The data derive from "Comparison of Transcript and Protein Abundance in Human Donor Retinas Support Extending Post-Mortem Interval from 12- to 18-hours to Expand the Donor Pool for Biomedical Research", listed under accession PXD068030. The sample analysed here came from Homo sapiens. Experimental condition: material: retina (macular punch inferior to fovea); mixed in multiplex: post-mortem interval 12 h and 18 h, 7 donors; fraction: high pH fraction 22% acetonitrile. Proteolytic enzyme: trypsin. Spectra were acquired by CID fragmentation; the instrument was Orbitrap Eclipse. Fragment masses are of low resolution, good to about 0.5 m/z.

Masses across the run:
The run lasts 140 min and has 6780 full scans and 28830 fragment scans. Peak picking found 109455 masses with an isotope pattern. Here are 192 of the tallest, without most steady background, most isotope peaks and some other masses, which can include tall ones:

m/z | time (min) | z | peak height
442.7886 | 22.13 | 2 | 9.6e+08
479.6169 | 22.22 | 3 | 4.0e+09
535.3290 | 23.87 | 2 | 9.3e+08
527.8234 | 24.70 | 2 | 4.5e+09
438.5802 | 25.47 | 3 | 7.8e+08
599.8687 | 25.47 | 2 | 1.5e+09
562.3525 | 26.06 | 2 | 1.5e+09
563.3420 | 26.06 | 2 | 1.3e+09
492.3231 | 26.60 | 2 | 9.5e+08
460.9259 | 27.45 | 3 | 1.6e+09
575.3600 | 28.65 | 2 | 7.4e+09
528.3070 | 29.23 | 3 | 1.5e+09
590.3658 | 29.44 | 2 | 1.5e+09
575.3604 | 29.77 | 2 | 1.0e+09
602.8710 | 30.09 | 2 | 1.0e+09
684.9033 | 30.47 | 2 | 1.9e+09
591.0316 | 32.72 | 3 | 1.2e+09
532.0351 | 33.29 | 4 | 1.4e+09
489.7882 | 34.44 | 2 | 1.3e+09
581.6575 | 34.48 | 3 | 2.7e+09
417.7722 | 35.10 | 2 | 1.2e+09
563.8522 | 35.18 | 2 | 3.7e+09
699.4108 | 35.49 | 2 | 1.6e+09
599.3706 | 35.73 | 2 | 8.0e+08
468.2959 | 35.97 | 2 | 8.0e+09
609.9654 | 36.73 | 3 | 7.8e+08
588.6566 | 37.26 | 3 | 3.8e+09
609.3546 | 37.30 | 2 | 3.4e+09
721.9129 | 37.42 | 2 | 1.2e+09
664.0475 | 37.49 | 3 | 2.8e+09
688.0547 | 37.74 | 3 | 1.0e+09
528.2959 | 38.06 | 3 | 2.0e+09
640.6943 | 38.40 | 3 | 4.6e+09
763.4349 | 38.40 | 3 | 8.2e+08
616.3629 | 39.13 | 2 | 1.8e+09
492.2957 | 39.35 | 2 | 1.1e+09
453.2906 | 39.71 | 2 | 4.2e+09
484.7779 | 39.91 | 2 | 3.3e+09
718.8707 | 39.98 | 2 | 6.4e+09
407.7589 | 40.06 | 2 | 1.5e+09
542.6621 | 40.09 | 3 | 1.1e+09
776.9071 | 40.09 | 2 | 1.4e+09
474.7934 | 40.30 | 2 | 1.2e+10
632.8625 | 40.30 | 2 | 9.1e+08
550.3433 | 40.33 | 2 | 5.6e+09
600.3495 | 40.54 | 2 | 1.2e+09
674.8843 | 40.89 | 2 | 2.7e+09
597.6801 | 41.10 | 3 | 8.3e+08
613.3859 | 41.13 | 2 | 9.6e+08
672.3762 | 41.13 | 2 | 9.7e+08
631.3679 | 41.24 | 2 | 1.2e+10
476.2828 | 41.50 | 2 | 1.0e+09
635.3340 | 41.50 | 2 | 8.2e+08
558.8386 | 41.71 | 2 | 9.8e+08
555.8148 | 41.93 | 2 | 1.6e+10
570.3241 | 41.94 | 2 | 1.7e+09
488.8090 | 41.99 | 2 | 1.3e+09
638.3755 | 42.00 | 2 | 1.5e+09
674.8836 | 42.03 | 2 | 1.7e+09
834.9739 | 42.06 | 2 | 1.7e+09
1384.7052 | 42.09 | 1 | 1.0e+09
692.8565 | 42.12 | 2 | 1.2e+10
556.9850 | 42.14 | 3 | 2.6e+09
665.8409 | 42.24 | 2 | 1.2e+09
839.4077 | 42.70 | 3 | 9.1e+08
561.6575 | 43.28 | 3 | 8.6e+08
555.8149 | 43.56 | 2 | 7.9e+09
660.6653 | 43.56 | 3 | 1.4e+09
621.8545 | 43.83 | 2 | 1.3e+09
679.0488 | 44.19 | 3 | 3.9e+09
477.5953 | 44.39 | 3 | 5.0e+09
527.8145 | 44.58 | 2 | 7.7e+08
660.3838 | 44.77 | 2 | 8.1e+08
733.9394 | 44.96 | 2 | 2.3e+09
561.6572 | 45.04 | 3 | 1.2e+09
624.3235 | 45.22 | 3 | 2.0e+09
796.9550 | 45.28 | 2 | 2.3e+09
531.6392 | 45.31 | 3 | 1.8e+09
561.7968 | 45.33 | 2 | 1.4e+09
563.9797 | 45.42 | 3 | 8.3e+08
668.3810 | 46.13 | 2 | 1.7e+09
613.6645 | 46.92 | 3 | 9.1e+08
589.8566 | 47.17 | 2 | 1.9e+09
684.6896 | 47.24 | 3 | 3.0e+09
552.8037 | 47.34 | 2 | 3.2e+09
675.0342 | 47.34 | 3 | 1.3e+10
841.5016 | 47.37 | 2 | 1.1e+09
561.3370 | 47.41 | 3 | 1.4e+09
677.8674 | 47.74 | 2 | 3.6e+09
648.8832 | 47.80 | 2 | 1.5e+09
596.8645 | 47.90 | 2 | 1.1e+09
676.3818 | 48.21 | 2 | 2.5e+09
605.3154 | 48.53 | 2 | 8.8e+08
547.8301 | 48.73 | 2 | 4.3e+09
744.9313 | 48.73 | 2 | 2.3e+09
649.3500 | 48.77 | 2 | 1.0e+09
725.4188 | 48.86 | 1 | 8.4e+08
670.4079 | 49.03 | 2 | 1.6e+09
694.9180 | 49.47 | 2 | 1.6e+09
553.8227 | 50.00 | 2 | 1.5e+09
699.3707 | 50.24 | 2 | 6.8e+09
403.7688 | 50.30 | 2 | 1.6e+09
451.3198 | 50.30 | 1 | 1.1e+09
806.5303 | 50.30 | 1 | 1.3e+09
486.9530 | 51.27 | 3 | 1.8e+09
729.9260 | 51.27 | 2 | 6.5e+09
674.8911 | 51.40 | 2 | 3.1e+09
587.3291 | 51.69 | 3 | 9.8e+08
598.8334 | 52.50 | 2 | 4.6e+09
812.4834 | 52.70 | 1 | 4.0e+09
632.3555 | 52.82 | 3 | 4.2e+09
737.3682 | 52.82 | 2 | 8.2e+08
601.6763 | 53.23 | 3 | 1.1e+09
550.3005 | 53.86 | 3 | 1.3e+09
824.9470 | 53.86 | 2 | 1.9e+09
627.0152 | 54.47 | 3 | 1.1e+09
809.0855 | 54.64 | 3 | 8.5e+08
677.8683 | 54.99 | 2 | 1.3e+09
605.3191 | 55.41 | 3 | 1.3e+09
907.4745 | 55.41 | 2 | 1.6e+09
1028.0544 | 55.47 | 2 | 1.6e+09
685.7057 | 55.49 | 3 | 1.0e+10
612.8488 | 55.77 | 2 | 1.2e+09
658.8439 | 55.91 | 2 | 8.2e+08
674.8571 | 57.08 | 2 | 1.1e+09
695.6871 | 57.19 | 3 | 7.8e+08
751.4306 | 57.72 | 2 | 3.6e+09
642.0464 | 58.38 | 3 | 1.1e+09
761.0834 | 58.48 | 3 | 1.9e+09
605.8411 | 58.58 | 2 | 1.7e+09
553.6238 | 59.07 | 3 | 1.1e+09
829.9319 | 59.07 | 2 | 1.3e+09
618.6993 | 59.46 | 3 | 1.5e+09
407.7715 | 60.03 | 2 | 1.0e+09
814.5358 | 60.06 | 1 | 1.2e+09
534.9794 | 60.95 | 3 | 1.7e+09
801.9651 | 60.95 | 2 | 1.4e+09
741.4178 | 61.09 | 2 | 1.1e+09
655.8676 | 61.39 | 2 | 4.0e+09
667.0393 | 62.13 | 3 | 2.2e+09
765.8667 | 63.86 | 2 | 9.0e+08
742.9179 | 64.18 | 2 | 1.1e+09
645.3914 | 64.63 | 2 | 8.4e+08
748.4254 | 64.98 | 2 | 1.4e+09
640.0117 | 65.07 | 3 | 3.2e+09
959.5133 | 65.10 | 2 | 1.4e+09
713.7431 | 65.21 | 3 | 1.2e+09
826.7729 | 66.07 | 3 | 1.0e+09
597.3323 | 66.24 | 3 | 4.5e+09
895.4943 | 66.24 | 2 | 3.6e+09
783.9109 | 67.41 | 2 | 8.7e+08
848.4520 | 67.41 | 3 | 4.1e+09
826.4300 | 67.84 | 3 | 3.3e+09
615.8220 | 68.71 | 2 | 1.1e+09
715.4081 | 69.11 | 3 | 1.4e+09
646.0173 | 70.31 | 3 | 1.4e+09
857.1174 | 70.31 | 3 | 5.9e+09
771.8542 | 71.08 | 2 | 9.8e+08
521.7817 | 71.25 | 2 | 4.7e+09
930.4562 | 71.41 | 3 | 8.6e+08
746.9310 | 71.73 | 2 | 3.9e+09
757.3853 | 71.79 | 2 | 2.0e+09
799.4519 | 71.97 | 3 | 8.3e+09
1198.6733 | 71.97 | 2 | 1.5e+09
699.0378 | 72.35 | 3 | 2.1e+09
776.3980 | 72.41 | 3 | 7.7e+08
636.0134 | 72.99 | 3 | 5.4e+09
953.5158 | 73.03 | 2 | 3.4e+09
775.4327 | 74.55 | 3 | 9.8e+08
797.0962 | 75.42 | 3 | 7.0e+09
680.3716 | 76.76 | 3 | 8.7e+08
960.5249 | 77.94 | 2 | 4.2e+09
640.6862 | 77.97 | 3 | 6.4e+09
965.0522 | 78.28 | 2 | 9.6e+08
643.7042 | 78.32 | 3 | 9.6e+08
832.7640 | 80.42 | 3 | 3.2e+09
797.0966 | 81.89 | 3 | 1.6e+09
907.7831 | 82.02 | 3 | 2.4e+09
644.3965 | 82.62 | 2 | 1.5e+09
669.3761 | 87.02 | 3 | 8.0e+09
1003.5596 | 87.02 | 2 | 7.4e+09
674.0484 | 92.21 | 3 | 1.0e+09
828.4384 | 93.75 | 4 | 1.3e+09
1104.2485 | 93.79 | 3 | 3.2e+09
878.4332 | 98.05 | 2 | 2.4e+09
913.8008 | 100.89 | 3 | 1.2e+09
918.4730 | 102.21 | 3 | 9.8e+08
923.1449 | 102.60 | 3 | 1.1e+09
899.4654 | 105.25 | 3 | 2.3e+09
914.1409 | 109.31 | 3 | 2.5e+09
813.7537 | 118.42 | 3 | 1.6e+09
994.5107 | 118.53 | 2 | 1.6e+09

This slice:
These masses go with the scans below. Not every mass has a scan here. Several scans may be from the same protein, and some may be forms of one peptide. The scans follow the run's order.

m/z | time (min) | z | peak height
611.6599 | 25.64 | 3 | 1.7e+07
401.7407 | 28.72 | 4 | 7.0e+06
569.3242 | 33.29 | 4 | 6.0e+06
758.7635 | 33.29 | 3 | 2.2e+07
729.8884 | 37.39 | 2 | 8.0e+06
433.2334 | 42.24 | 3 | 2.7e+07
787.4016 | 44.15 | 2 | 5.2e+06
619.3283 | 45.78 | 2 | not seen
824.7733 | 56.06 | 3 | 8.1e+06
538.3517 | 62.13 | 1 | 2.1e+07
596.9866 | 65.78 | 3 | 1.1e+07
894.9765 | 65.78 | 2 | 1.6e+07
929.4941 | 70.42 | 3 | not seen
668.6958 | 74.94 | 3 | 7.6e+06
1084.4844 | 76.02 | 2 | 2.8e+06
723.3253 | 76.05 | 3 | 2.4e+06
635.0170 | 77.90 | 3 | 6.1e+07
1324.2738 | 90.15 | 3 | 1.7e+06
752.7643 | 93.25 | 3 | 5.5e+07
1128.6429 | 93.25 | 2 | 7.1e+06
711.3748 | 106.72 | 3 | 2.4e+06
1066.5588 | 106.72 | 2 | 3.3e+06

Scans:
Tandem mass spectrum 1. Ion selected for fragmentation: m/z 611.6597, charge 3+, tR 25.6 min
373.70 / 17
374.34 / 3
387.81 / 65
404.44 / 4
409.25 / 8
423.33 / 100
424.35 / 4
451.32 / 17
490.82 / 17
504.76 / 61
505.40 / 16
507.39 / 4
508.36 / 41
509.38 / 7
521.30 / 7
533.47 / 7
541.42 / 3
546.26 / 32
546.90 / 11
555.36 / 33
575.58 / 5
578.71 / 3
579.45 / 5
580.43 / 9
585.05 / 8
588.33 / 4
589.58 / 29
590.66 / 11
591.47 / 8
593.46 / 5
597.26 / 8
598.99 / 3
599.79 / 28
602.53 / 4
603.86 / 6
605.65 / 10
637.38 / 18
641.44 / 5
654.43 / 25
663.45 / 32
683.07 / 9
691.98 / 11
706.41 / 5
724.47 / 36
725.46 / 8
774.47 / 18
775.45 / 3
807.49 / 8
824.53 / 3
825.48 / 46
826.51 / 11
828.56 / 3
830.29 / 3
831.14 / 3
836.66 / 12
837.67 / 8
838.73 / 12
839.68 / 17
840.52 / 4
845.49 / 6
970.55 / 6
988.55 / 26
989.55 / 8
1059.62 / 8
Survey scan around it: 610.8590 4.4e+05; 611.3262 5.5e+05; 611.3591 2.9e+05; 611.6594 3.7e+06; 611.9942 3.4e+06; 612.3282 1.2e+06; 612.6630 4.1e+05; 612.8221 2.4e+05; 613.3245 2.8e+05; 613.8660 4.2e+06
Ranking: {"[TMTpro]-STSGHAYTDTGK[TMTpro]": "99%"}
Source protein: Non-selective voltage-gated ion channel VDAC3 (VDAC3, Q9Y277)
Ions assigned: {"423.33": "b6^2", "387.81": "b5^2", "504.76": "b7^2", "825.48": "y5", "508.36": "y2", "724.47": "y4", "555.36": "b8^2", "663.45": "b10^2", "546.26": "b8-H2O^2", "988.55": "y6", "654.43": "b10-H2O^2", "637.38": "b4", "774.47": "b5", "451.32": "y1", "691.98": "b11^2", "826.51": "y5 M+1", "605.65": "precursor-H2O^3", "580.43": "b3", "683.07": "b11-H2O^2", "989.55": "y6 M+1", "1059.62": "y7", "807.49": "y5-H2O", "725.46": "y4 M+1", "509.38": "y2 M+1", "845.49": "b6", "603.86": "b9-H2O^2", "970.55": "y6-H2O", "706.41": "y4-H2O", "775.45": "b5 M+1", "598.99": "y8^2"}

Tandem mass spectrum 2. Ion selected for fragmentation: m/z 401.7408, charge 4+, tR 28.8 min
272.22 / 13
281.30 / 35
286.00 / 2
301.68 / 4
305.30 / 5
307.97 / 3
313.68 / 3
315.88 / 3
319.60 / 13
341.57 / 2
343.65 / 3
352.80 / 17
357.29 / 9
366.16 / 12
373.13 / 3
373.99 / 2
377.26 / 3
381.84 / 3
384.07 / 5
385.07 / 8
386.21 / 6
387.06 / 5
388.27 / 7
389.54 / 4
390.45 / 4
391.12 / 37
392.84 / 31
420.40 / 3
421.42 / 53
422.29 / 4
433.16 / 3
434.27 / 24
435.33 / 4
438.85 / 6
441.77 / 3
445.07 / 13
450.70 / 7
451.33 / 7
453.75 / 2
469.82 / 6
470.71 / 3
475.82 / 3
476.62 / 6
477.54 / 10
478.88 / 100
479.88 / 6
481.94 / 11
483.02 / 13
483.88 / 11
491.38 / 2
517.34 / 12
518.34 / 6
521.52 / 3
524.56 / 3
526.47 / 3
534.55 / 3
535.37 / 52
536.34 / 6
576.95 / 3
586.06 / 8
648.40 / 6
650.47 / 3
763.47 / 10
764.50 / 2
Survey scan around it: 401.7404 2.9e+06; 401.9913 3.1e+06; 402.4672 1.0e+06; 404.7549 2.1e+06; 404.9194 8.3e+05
Ranking: {"[TMTpro]-ETLDHK[TMTpro]PR": "99%"}
Source protein: Dolichyl-diphosphooligosaccharide--protein glycosyltransferase subunit STT3B (STT3B, Q8TCJ2)
Ions assigned: {"478.88": "y5^2", "421.42": "y4^2", "535.37": "b2 or y6^2", "391.12": "y7^3", "281.30": "y4^3", "434.27": "b1", "352.80": "y3^2", "272.22": "y2", "319.60": "y5^3", "445.07": "b6^3", "517.34": "b2-H2O", "477.54": "b7^3", "763.47": "b4", "357.29": "y6^3", "648.40": "b3", "435.33": "b1 M+1", "764.50": "b4 M+1"}

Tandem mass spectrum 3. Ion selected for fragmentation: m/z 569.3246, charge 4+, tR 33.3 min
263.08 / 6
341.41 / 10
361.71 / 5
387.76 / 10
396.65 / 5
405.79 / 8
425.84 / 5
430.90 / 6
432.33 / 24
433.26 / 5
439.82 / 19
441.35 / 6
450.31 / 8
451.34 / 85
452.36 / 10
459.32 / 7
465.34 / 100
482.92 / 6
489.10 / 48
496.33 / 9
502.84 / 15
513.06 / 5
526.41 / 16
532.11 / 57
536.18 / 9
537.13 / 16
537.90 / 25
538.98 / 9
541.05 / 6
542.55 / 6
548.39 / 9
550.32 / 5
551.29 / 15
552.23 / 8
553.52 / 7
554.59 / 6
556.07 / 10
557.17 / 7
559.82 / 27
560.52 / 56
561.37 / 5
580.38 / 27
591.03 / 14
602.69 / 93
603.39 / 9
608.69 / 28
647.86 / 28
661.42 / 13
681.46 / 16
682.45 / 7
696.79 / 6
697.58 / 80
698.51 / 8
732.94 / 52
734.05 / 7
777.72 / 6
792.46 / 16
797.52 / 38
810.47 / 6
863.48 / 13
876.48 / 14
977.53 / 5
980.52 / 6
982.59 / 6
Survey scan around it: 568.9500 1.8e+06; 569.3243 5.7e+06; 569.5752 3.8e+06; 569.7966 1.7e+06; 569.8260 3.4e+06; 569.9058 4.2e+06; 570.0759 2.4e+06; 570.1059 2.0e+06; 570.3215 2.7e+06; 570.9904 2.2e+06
Ranking: {"[TMTpro]-QGEK[TMTpro]ENVAETEK[TMTpro]": "99%"}
Source protein: Protein MGARP (MGARP, Q8TDB4)
Ions assigned: {"451.34": "y1", "697.58": "b7^2", "732.94": "b8^2", "797.52": "b9^2", "647.86": "b6^2", "580.38": "y2", "526.41": "b4^2", "681.46": "y3", "792.46": "y4-H2O", "591.03": "b5^2", "863.48": "y5-H2O", "341.41": "y3^2", "452.36": "y1 M+1", "405.79": "y4^2", "682.45": "y3 M+1", "980.52": "y6", "810.47": "y4", "441.35": "y5^2"}

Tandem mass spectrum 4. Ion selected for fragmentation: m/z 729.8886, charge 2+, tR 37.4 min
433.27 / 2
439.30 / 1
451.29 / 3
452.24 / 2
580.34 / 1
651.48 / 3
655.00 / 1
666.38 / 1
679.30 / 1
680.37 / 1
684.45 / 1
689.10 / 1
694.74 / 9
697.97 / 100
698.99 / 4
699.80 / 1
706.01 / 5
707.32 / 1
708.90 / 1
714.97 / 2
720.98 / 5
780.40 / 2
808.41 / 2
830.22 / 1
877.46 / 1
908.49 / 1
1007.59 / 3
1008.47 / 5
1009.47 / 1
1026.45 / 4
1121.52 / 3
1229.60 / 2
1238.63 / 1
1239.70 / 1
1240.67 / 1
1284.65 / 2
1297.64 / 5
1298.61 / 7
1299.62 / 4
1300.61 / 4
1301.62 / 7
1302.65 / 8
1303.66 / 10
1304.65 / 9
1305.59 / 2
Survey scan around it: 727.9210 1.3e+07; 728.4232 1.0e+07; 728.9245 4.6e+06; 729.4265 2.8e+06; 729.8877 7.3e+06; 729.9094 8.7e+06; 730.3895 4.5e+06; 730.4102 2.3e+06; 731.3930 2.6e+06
Ranking: {"[TMTpro]-QSC[Carbamidomethyl]QSLIYR": "80%", "another sequence or form": "20%"}
Source protein: General transcription factor 3C polypeptide 4 (GTF3C4, Q9UKN8), if the peptide is right
Ions assigned: {"720.98": "precursor-H2O^2", "1026.45": "y8", "451.29": "y3", "651.48": "y5", "1121.52": "b7", "808.41": "b4", "1284.65": "b8"}

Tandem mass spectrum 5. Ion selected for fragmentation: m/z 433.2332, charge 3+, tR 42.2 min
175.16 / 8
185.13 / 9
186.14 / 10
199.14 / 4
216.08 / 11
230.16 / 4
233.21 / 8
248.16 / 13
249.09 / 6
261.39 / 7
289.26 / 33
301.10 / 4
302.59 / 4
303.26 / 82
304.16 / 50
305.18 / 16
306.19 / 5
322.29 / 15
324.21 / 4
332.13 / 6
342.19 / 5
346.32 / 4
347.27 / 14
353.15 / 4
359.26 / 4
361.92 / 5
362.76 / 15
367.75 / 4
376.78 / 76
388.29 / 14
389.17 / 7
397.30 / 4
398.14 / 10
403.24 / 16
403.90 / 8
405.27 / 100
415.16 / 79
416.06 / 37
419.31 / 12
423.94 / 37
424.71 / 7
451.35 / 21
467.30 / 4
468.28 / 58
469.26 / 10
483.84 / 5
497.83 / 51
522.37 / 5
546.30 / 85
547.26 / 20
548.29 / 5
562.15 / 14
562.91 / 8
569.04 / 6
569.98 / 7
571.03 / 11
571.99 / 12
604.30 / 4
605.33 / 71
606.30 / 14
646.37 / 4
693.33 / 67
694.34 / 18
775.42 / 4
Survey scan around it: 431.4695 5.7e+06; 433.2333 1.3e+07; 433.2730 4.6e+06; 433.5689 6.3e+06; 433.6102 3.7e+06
Ranking: {"[TMTpro]-YHFLEER": "95%"}
Source protein: Asparaginyl-tRNA synthetase (NARS2, Q96I59)
Ions assigned: {"546.30": "y4", "303.26": "b2^2", "376.78": "b3^2", "605.33": "b2", "693.33": "y5", "468.28": "b1", "497.83": "b5^2", "304.16": "y2", "547.26": "y4 M+1", "694.34": "y5 M+1", "347.27": "y5^2", "562.15": "b6^2", "606.30": "b2 M+1", "469.26": "b1 M+1", "175.16": "y1"}

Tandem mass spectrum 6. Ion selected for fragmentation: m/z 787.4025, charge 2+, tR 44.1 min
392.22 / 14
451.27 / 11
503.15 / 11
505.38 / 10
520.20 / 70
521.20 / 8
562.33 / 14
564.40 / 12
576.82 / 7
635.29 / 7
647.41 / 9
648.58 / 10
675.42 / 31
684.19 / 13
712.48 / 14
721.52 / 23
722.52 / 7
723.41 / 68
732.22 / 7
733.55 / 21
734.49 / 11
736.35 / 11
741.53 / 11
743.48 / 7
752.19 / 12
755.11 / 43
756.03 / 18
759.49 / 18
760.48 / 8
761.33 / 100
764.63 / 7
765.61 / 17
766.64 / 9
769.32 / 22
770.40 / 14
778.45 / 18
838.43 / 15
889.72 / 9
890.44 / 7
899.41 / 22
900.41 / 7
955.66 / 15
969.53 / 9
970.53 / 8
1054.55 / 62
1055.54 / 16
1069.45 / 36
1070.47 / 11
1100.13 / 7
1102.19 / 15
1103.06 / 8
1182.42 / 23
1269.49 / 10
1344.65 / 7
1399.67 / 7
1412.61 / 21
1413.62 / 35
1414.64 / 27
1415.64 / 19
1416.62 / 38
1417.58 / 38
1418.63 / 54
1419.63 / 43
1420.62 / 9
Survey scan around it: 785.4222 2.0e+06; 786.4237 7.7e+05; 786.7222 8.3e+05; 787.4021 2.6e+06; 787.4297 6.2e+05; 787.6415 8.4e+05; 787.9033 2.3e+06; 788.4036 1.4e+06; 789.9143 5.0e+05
Ranking: {"[TMTpro]-SIGIYTDC[Carbamidomethyl]QGR": "99%"}
Source protein: Serine/threonine-protein kinase MRCK alpha (CDC42BPA, Q5VT25)
Ions assigned: {"520.20": "y4", "1054.55": "b7", "1069.45": "y9", "675.42": "b4", "1182.42": "y10", "899.41": "y7", "778.45": "precursor-H2O^2", "1055.54": "b7 M+1", "838.43": "b5", "392.22": "b1", "562.33": "b3", "736.35": "y6", "1070.47": "y9 M+1", "503.15": "y4-NH3", "505.38": "b2", "647.41": "a4", "521.20": "y4 M+1", "635.29": "y5", "1399.67": "b10", "900.41": "y7 M+1"}

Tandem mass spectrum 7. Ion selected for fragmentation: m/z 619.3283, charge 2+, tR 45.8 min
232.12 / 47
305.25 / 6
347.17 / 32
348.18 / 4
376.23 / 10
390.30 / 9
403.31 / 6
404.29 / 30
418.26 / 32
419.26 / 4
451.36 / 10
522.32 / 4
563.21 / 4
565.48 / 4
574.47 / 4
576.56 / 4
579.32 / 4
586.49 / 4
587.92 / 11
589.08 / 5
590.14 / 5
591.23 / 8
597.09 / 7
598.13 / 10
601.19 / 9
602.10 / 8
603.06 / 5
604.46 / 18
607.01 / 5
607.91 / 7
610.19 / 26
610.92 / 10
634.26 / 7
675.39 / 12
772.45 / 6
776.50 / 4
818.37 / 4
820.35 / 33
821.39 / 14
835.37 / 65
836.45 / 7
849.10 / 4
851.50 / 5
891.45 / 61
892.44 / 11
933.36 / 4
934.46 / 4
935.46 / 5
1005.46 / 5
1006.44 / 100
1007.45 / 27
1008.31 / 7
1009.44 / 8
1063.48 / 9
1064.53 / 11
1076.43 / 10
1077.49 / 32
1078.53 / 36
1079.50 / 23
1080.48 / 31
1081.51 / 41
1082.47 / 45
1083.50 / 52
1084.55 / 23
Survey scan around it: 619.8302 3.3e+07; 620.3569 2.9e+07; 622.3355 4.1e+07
Ranking: {"[TMTpro]-IWATDDGR": "95%"}
Source protein: PH-interacting protein (PHIP, Q8WWQ0) (or a close relative)
Ions assigned: {"1006.44": "b6", "891.45": "b5", "232.12": "y2", "820.35": "y7", "347.17": "y3", "418.26": "b1", "1007.45": "b6 M+1", "610.19": "precursor-H2O^2", "604.46": "b2", "821.39": "y7 M+1", "675.39": "b3", "892.44": "b5 M+1", "390.30": "a1", "1063.48": "b7", "634.26": "y6", "776.50": "b4", "586.49": "b2-H2O", "419.26": "b1 M+1", "563.21": "y5"}

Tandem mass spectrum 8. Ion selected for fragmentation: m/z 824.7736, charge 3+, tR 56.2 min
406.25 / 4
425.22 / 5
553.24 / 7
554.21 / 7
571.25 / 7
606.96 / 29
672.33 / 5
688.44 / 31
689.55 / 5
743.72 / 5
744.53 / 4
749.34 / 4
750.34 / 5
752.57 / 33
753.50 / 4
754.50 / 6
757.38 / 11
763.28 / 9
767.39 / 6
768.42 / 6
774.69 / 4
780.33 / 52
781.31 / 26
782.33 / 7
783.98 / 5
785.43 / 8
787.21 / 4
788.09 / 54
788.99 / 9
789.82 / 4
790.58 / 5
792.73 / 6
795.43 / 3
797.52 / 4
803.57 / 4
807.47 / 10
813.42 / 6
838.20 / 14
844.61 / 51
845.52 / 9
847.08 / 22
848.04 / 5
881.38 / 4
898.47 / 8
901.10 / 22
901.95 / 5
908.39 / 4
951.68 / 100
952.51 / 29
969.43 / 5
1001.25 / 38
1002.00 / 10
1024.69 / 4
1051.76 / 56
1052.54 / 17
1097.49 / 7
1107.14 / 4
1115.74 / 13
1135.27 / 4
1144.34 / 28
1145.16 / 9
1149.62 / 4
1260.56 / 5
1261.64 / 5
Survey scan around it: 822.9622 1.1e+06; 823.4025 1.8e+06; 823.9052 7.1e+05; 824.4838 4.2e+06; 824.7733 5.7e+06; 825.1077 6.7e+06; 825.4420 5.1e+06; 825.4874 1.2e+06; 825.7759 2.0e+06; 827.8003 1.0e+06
Ranking: {"NAGQTVTIIAQYK[TMTpro]PEEYSR": "99%"}
Source protein: Disks large homolog 4 (DLG4, P78352)
Ions assigned: {"951.68": "y13^2", "1051.76": "y15^2", "788.09": "y10^2", "780.33": "y6", "844.61": "y11^2", "1001.25": "y14^2", "752.57": "y9^2", "688.44": "y8^2", "606.96": "y7^2", "1144.34": "y17^2", "781.31": "y6 M+1", "847.08": "b13^2", "901.10": "y12^2", "838.20": "b13-H2O^2", "1115.74": "y16^2", "757.38": "a8 or y17-H2O^3", "763.28": "y6-NH3 or y17^3", "785.43": "b8", "898.47": "b9", "571.25": "b6", "553.24": "b6-H2O", "768.42": "b8-NH3", "767.39": "b8-H2O", "1260.56": "b12", "425.22": "y3", "672.33": "b7", "969.43": "b10", "1261.64": "b12 M+1", "1024.69": "b16^2", "1149.62": "b18^2"}

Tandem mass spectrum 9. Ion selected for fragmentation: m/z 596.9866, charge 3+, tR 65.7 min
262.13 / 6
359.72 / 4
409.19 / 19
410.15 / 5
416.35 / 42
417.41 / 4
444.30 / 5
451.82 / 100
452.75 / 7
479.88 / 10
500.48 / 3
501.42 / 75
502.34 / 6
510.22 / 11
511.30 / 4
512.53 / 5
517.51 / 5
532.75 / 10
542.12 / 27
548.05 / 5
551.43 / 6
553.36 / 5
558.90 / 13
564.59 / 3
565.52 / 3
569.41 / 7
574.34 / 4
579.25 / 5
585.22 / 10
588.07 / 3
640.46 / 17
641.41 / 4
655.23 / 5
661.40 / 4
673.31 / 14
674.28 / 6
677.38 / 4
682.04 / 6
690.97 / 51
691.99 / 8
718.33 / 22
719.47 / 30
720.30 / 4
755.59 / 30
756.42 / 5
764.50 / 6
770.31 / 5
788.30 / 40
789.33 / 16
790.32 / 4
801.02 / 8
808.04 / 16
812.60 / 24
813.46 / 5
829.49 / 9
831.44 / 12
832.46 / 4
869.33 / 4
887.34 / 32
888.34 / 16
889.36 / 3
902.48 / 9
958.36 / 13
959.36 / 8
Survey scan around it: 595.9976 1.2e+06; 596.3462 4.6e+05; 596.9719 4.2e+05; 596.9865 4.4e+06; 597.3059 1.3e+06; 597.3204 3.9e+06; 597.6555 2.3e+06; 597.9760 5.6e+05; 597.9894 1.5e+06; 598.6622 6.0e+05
Ranking: {"[TMTpro]-VAGEGLAVDYTFSR": "99%"}
Source protein: AP-3 complex subunit beta-2 (AP3B2, Q13367)
Ions assigned: {"451.82": "b7^2", "501.42": "b8^2", "690.97": "b11^2", "416.35": "b6^2", "788.30": "y6", "887.34": "y7", "755.59": "b12-H2O^2", "718.33": "b5", "409.19": "y3", "640.46": "b10^2", "808.04": "b13^2", "789.33": "y6 M+1", "888.34": "y7 M+1", "673.31": "y5", "958.36": "y8", "558.90": "b9^2", "831.44": "b6", "510.22": "y4", "479.88": "y8^2", "902.48": "b7", "959.36": "y8 M+1", "262.13": "y2", "764.50": "b12^2", "674.28": "y5 M+1", "655.23": "y5-H2O", "410.15": "y3 M+1", "444.30": "y7^2", "770.31": "y6-H2O", "832.46": "b6 M+1", "869.33": "y7-H2O", "511.30": "y4 M+1", "661.40": "b4"}

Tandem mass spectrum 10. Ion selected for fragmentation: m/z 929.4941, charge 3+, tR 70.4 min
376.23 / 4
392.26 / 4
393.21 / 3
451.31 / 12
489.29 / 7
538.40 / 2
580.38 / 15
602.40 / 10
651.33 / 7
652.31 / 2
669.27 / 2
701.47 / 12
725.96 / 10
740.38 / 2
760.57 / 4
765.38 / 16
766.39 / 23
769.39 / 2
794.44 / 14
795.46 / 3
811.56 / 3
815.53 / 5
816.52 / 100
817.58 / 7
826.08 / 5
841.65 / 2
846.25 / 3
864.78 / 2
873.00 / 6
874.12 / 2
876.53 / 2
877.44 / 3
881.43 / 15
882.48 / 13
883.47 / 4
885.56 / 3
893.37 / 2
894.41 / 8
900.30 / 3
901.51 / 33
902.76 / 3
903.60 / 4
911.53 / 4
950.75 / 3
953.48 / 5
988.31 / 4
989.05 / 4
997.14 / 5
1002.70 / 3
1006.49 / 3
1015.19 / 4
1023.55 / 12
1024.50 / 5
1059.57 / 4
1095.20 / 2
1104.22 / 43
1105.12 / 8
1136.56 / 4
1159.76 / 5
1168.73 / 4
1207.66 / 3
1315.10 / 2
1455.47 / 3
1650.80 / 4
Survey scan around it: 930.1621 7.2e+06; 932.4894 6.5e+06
Ranking: {"[TMTpro]-TQFLSPTQNESLLEENAEK[TMTpro]": "99%"}
Source protein: AP-3 complex subunit beta-2 (AP3B2, Q13367)
Ions assigned: {"1104.22": "b17^2", "766.39": "a4", "765.38": "y4", "881.43": "b5", "580.38": "y2", "794.44": "b4", "1023.55": "y6", "451.31": "y1", "725.96": "b10^2", "894.41": "y5", "651.33": "y3", "826.08": "b12^2", "953.48": "y14^2", "1024.50": "y6 M+1", "997.14": "y15^2", "1650.80": "b12", "1059.57": "b16-H2O^2", "1136.56": "y7", "1168.73": "b18^2", "877.44": "y5-NH3", "1207.66": "b8", "795.46": "b4 M+1", "1006.49": "y6-NH3", "876.53": "y5-H2O", "769.39": "b11^2"}

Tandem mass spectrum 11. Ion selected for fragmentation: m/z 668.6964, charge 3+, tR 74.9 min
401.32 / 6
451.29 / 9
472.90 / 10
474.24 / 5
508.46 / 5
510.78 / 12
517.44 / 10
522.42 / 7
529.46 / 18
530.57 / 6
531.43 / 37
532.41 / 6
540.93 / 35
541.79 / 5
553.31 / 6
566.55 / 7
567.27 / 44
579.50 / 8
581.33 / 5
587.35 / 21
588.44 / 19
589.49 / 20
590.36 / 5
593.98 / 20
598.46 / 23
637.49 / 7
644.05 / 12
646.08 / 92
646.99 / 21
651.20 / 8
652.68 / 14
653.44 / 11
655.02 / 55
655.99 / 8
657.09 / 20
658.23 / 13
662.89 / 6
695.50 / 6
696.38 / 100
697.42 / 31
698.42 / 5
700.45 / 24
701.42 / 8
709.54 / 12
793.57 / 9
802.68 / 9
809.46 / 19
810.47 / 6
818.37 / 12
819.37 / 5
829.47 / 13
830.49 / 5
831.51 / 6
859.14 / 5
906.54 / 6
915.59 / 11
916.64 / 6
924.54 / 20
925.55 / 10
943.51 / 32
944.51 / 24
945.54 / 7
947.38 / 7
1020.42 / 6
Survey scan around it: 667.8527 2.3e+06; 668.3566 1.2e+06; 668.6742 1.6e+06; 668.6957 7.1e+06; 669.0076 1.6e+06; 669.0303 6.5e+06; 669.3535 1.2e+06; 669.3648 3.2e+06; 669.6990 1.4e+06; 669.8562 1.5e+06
Ranking: {"[TMTpro]-LYDLN[Deamidated]HNEIGELIR": "98%"}
Source protein: U5 small nuclear ribonucleoprotein 200 kDa helicase (SNRNP200, O75643)
Ions assigned: {"696.38": "b3", "655.02": "y11^2", "531.43": "b6^2", "540.93": "y9^2", "943.51": "y8", "697.42": "b3 M+1", "944.51": "y8 M+1", "700.45": "y6", "598.46": "y10^2", "587.35": "y5", "924.54": "b5", "589.49": "y10-H2O^2", "809.46": "b4", "652.68": "b8^2", "829.47": "y7", "709.54": "b9^2", "644.05": "b8-H2O^2", "915.59": "b13^2", "925.55": "b5 M+1", "802.68": "b11^2", "701.42": "y6 M+1", "401.32": "y3", "810.47": "b4 M+1", "553.31": "a2", "581.33": "b2", "859.14": "b12^2", "830.49": "y7 M+1"}

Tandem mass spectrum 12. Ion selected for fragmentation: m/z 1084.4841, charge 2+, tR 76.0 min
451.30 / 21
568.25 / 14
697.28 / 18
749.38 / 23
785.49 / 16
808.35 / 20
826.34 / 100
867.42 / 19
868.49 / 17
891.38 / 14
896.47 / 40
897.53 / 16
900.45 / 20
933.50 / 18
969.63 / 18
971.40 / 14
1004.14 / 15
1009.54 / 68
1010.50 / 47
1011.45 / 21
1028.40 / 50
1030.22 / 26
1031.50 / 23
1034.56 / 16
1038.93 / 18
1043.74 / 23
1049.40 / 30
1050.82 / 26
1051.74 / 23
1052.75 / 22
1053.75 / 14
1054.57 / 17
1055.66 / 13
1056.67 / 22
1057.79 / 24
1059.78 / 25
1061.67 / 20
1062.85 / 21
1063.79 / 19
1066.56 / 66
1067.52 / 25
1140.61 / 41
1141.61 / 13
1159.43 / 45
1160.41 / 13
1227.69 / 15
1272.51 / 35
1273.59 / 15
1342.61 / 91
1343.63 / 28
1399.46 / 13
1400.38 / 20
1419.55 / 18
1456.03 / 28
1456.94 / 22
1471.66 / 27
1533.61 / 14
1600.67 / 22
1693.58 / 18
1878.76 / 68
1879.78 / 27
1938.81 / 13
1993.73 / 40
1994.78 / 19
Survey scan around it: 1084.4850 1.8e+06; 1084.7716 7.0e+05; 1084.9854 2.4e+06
Ranking: {"[TMTpro]-GLC[Carbamidomethyl]NFLMSDEEYDDR": "99%"}
Source protein: General transcription factor 3C polypeptide 4 (GTF3C4, Q9UKN8)
Ions assigned: {"826.34": "y6", "1342.61": "b9", "1878.76": "b13", "1009.54": "b6", "1028.40": "y8", "1010.50": "b6 M+1", "1159.43": "y9", "1140.61": "b7", "1993.73": "b14", "896.47": "b5", "1272.51": "y10", "1343.63": "b9 M+1", "1879.78": "b13 M+1", "1471.66": "b10", "749.38": "b4", "1600.67": "b11", "808.35": "y6-H2O", "1994.78": "b14 M+1", "697.28": "y5", "1693.58": "y13", "1419.55": "y11", "897.53": "b5 M+1", "1227.69": "b8", "1273.59": "y10 M+1", "1533.61": "y12", "568.25": "y4", "1160.41": "y9 M+1", "1141.61": "b7 M+1"}

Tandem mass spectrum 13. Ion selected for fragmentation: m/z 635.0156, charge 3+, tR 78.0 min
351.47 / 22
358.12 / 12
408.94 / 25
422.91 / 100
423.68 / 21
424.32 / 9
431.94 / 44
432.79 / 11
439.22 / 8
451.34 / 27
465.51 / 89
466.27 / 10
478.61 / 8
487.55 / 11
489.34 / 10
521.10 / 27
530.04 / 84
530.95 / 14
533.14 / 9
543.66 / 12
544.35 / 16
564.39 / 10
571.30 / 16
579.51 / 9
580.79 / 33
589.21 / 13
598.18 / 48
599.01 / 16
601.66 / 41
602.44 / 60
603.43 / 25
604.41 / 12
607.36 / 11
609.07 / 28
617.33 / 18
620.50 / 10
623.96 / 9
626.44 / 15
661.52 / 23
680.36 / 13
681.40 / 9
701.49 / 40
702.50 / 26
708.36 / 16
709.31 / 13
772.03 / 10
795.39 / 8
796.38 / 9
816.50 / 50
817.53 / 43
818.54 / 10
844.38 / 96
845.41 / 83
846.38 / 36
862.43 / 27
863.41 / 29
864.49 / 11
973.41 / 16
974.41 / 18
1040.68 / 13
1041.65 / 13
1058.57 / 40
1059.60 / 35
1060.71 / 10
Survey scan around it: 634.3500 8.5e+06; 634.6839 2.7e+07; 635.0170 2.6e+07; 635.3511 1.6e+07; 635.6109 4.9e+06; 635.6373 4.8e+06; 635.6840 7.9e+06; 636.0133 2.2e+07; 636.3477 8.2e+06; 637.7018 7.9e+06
Ranking: no reliable match

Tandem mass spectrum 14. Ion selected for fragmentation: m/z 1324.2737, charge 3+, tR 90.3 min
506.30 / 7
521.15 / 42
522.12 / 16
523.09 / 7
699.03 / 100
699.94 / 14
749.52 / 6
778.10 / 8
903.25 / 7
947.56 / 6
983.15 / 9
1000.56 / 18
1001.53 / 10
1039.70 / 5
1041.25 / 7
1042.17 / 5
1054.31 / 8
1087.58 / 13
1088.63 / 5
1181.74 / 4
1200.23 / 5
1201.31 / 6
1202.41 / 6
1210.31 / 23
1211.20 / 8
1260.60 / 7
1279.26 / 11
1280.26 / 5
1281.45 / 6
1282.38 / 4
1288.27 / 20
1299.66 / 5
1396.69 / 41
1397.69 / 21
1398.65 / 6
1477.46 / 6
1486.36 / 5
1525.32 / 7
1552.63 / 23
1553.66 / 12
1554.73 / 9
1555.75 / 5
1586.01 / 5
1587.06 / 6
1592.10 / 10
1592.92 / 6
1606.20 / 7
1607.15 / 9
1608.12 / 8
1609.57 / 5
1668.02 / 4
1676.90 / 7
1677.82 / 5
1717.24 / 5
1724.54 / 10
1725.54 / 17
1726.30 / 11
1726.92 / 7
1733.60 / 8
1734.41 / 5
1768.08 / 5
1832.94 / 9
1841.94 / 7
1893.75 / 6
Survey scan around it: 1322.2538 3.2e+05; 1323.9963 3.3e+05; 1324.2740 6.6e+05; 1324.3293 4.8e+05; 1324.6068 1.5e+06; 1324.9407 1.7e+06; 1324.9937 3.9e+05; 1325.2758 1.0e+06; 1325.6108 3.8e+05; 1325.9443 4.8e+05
Ranking: {"[TMTpro]-AEDEEC[Carbamidomethyl]ENDGVGGNLLC[Carbamidomethyl]SYGTPPDSPGNLLSFPR": "90%"}
Source protein: Phosphatidylinositol 5-phosphate 4-kinase type-2 beta (PIP4K2B, P78356)
Ions assigned: {"699.03": "y13^2", "1396.69": "y13", "1210.31": "y23^2", "1552.63": "b11", "1397.69": "y13 M+1", "1288.27": "y25^2 or b21^2", "1000.56": "y9", "1087.58": "y10", "1553.66": "b11 M+1", "1279.26": "b21-H2O^2 or y25-H2O^2", "1001.53": "y9 M+1", "983.15": "y18^2", "1733.60": "b30^2 or y32^2", "778.10": "y15^2", "506.30": "y4", "1281.45": "b8", "1893.75": "b15", "1486.36": "b25^2", "1299.66": "y12", "1088.63": "y10 M+1", "1609.57": "b12", "1039.70": "y19^2", "1282.38": "b8 M+1", "1181.74": "y22^2"}

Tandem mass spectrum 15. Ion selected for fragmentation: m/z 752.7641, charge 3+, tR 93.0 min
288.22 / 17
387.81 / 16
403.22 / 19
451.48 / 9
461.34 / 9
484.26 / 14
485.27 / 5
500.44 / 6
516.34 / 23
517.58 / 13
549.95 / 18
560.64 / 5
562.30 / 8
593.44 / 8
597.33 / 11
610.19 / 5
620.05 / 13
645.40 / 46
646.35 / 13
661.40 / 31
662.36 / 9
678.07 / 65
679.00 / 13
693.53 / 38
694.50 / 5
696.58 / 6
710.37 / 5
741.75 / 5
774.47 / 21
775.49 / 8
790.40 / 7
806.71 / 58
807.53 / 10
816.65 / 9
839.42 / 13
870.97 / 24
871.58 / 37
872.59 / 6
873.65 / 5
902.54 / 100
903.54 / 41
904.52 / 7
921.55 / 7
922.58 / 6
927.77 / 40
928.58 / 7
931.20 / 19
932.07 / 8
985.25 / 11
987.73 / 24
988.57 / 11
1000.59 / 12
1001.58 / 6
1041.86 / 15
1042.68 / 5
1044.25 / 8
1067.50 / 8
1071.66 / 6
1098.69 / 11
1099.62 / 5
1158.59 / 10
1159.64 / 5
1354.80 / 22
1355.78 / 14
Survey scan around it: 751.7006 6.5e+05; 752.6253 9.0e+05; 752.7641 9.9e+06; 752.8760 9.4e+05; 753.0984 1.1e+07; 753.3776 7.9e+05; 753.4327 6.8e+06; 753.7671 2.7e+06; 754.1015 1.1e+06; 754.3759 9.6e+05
Ranking: {"[TMTpro]-EQVLQPVSAELLELDIR": "99%"}
Source protein: Guanine nucleotide-binding protein-like 1 (GNL1, P36915)
Ions assigned: {"902.54": "b5", "678.07": "y12^2", "806.71": "b12^2", "645.40": "y5", "903.54": "b5 M+1", "927.77": "b14^2", "693.53": "b10^2", "871.58": "y7", "661.40": "b3", "870.97": "b13^2", "516.34": "y4", "1354.80": "y12", "774.47": "b4", "403.22": "y3", "549.95": "b7^2", "288.22": "y2", "387.81": "b4^2", "1041.86": "b16^2", "1355.78": "y12 M+1", "646.35": "y5 M+1", "620.05": "b9-H2O^2", "1000.59": "y8", "985.25": "b15^2", "1098.69": "b7", "1158.59": "y10", "662.36": "b3 M+1", "562.30": "b2", "593.44": "b8^2", "775.49": "b4 M+1", "1071.66": "y9", "872.59": "y7 M+1", "1001.58": "y8 M+1", "1159.64": "y10 M+1", "1099.62": "b7 M+1"}

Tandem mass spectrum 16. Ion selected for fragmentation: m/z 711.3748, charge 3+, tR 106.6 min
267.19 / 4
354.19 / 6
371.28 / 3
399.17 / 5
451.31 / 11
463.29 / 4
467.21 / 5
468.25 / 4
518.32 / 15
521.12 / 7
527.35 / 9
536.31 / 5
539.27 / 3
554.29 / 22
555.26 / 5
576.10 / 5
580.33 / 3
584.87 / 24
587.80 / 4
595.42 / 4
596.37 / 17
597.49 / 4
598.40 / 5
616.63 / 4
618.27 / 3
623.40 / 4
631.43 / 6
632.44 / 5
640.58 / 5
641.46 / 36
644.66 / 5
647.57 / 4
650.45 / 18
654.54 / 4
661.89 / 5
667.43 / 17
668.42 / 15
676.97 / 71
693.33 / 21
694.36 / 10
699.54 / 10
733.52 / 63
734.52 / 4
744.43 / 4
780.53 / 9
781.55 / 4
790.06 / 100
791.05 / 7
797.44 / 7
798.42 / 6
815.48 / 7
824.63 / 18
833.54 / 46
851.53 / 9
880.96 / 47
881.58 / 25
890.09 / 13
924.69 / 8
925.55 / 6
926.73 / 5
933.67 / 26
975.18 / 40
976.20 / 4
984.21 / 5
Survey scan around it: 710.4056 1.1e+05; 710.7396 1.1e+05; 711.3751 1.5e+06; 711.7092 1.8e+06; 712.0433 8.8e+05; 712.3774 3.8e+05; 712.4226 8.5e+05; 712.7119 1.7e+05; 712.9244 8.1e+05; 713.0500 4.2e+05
Ranking: {"[TMTpro]-YAEEQQDLALLSISTF": "99%"}
Source protein: AP-3 complex subunit beta-2 (AP3B2, Q13367) (or a close relative)
Ions assigned: {"790.06": "b11^2", "676.97": "b9^2", "733.52": "b10^2", "880.96": "b13-H2O^2", "833.54": "b12^2", "975.18": "b15-H2O^2", "641.46": "b8^2", "933.67": "b14^2", "584.87": "b7^2", "554.29": "y5", "824.63": "b12-H2O^2", "667.43": "y6", "890.09": "b13^2", "780.53": "y7", "527.35": "b6^2", "851.53": "y8", "797.44": "b4", "354.19": "y3", "984.21": "b15^2", "536.31": "y5-H2O", "467.21": "y4", "555.26": "y5 M+1", "267.19": "y2", "781.55": "y7 M+1", "539.27": "b2"}

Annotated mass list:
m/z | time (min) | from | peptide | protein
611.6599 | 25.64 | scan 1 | [TMTpro]-STSGHAYTDTGK[TMTpro] | VDAC3
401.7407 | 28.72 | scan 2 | [TMTpro]-ETLDHK[TMTpro]PR | STT3B
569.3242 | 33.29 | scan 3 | [TMTpro]-QGEK[TMTpro]ENVAETEK[TMTpro] | MGARP
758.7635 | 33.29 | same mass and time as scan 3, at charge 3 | [TMTpro]-QGEK[TMTpro]ENVAETEK[TMTpro] | MGARP
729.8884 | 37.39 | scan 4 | [TMTpro]-QSC[Carbamidomethyl]QSLIYR (uncertain) | GTF3C4, if the peptide is right
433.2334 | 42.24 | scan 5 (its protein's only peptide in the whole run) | [TMTpro]-YHFLEER | NARS2 (rests on one peptide)
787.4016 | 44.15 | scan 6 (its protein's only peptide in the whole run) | [TMTpro]-SIGIYTDC[Carbamidomethyl]QGR | CDC42BPA (rests on one peptide)
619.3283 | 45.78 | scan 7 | [TMTpro]-IWATDDGR | PHIP (or a close relative)
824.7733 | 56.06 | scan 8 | NAGQTVTIIAQYK[TMTpro]PEEYSR | DLG4
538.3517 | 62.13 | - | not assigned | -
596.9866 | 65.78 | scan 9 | [TMTpro]-VAGEGLAVDYTFSR | AP3B2
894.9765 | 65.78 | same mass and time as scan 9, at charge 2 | [TMTpro]-VAGEGLAVDYTFSR | AP3B2
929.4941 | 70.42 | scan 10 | [TMTpro]-TQFLSPTQNESLLEENAEK[TMTpro] | AP3B2
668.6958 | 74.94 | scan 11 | [TMTpro]-LYDLN[Deamidated]HNEIGELIR | SNRNP200
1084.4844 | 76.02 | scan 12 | [TMTpro]-GLC[Carbamidomethyl]NFLMSDEEYDDR | GTF3C4
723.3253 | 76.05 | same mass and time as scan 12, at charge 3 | [TMTpro]-GLC[Carbamidomethyl]NFLMSDEEYDDR | GTF3C4
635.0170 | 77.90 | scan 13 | not assigned | -
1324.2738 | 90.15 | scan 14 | [TMTpro]-AEDEEC[Carbamidomethyl]ENDGVGGNLLC[Carbamidomethyl]SYGTPPDSPGNLLSFPR | PIP4K2B
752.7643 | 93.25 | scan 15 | [TMTpro]-EQVLQPVSAELLELDIR | GNL1
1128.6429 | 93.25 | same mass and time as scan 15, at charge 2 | [TMTpro]-EQVLQPVSAELLELDIR | GNL1
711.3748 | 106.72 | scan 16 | [TMTpro]-YAEEQQDLALLSISTF | AP3B2 (or a close relative)
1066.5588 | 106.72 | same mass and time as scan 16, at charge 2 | [TMTpro]-YAEEQQDLALLSISTF | AP3B2 (or a close relative)

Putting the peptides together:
- Scans 9, 10 and 16: 3 peptides of AP-3 complex subunit beta-2 (AP3B2, Q13367). These scans cover residues 100-115, 249-267 and 866-879 of its 1082 residues. 1 of the peptides could also come from a close relative.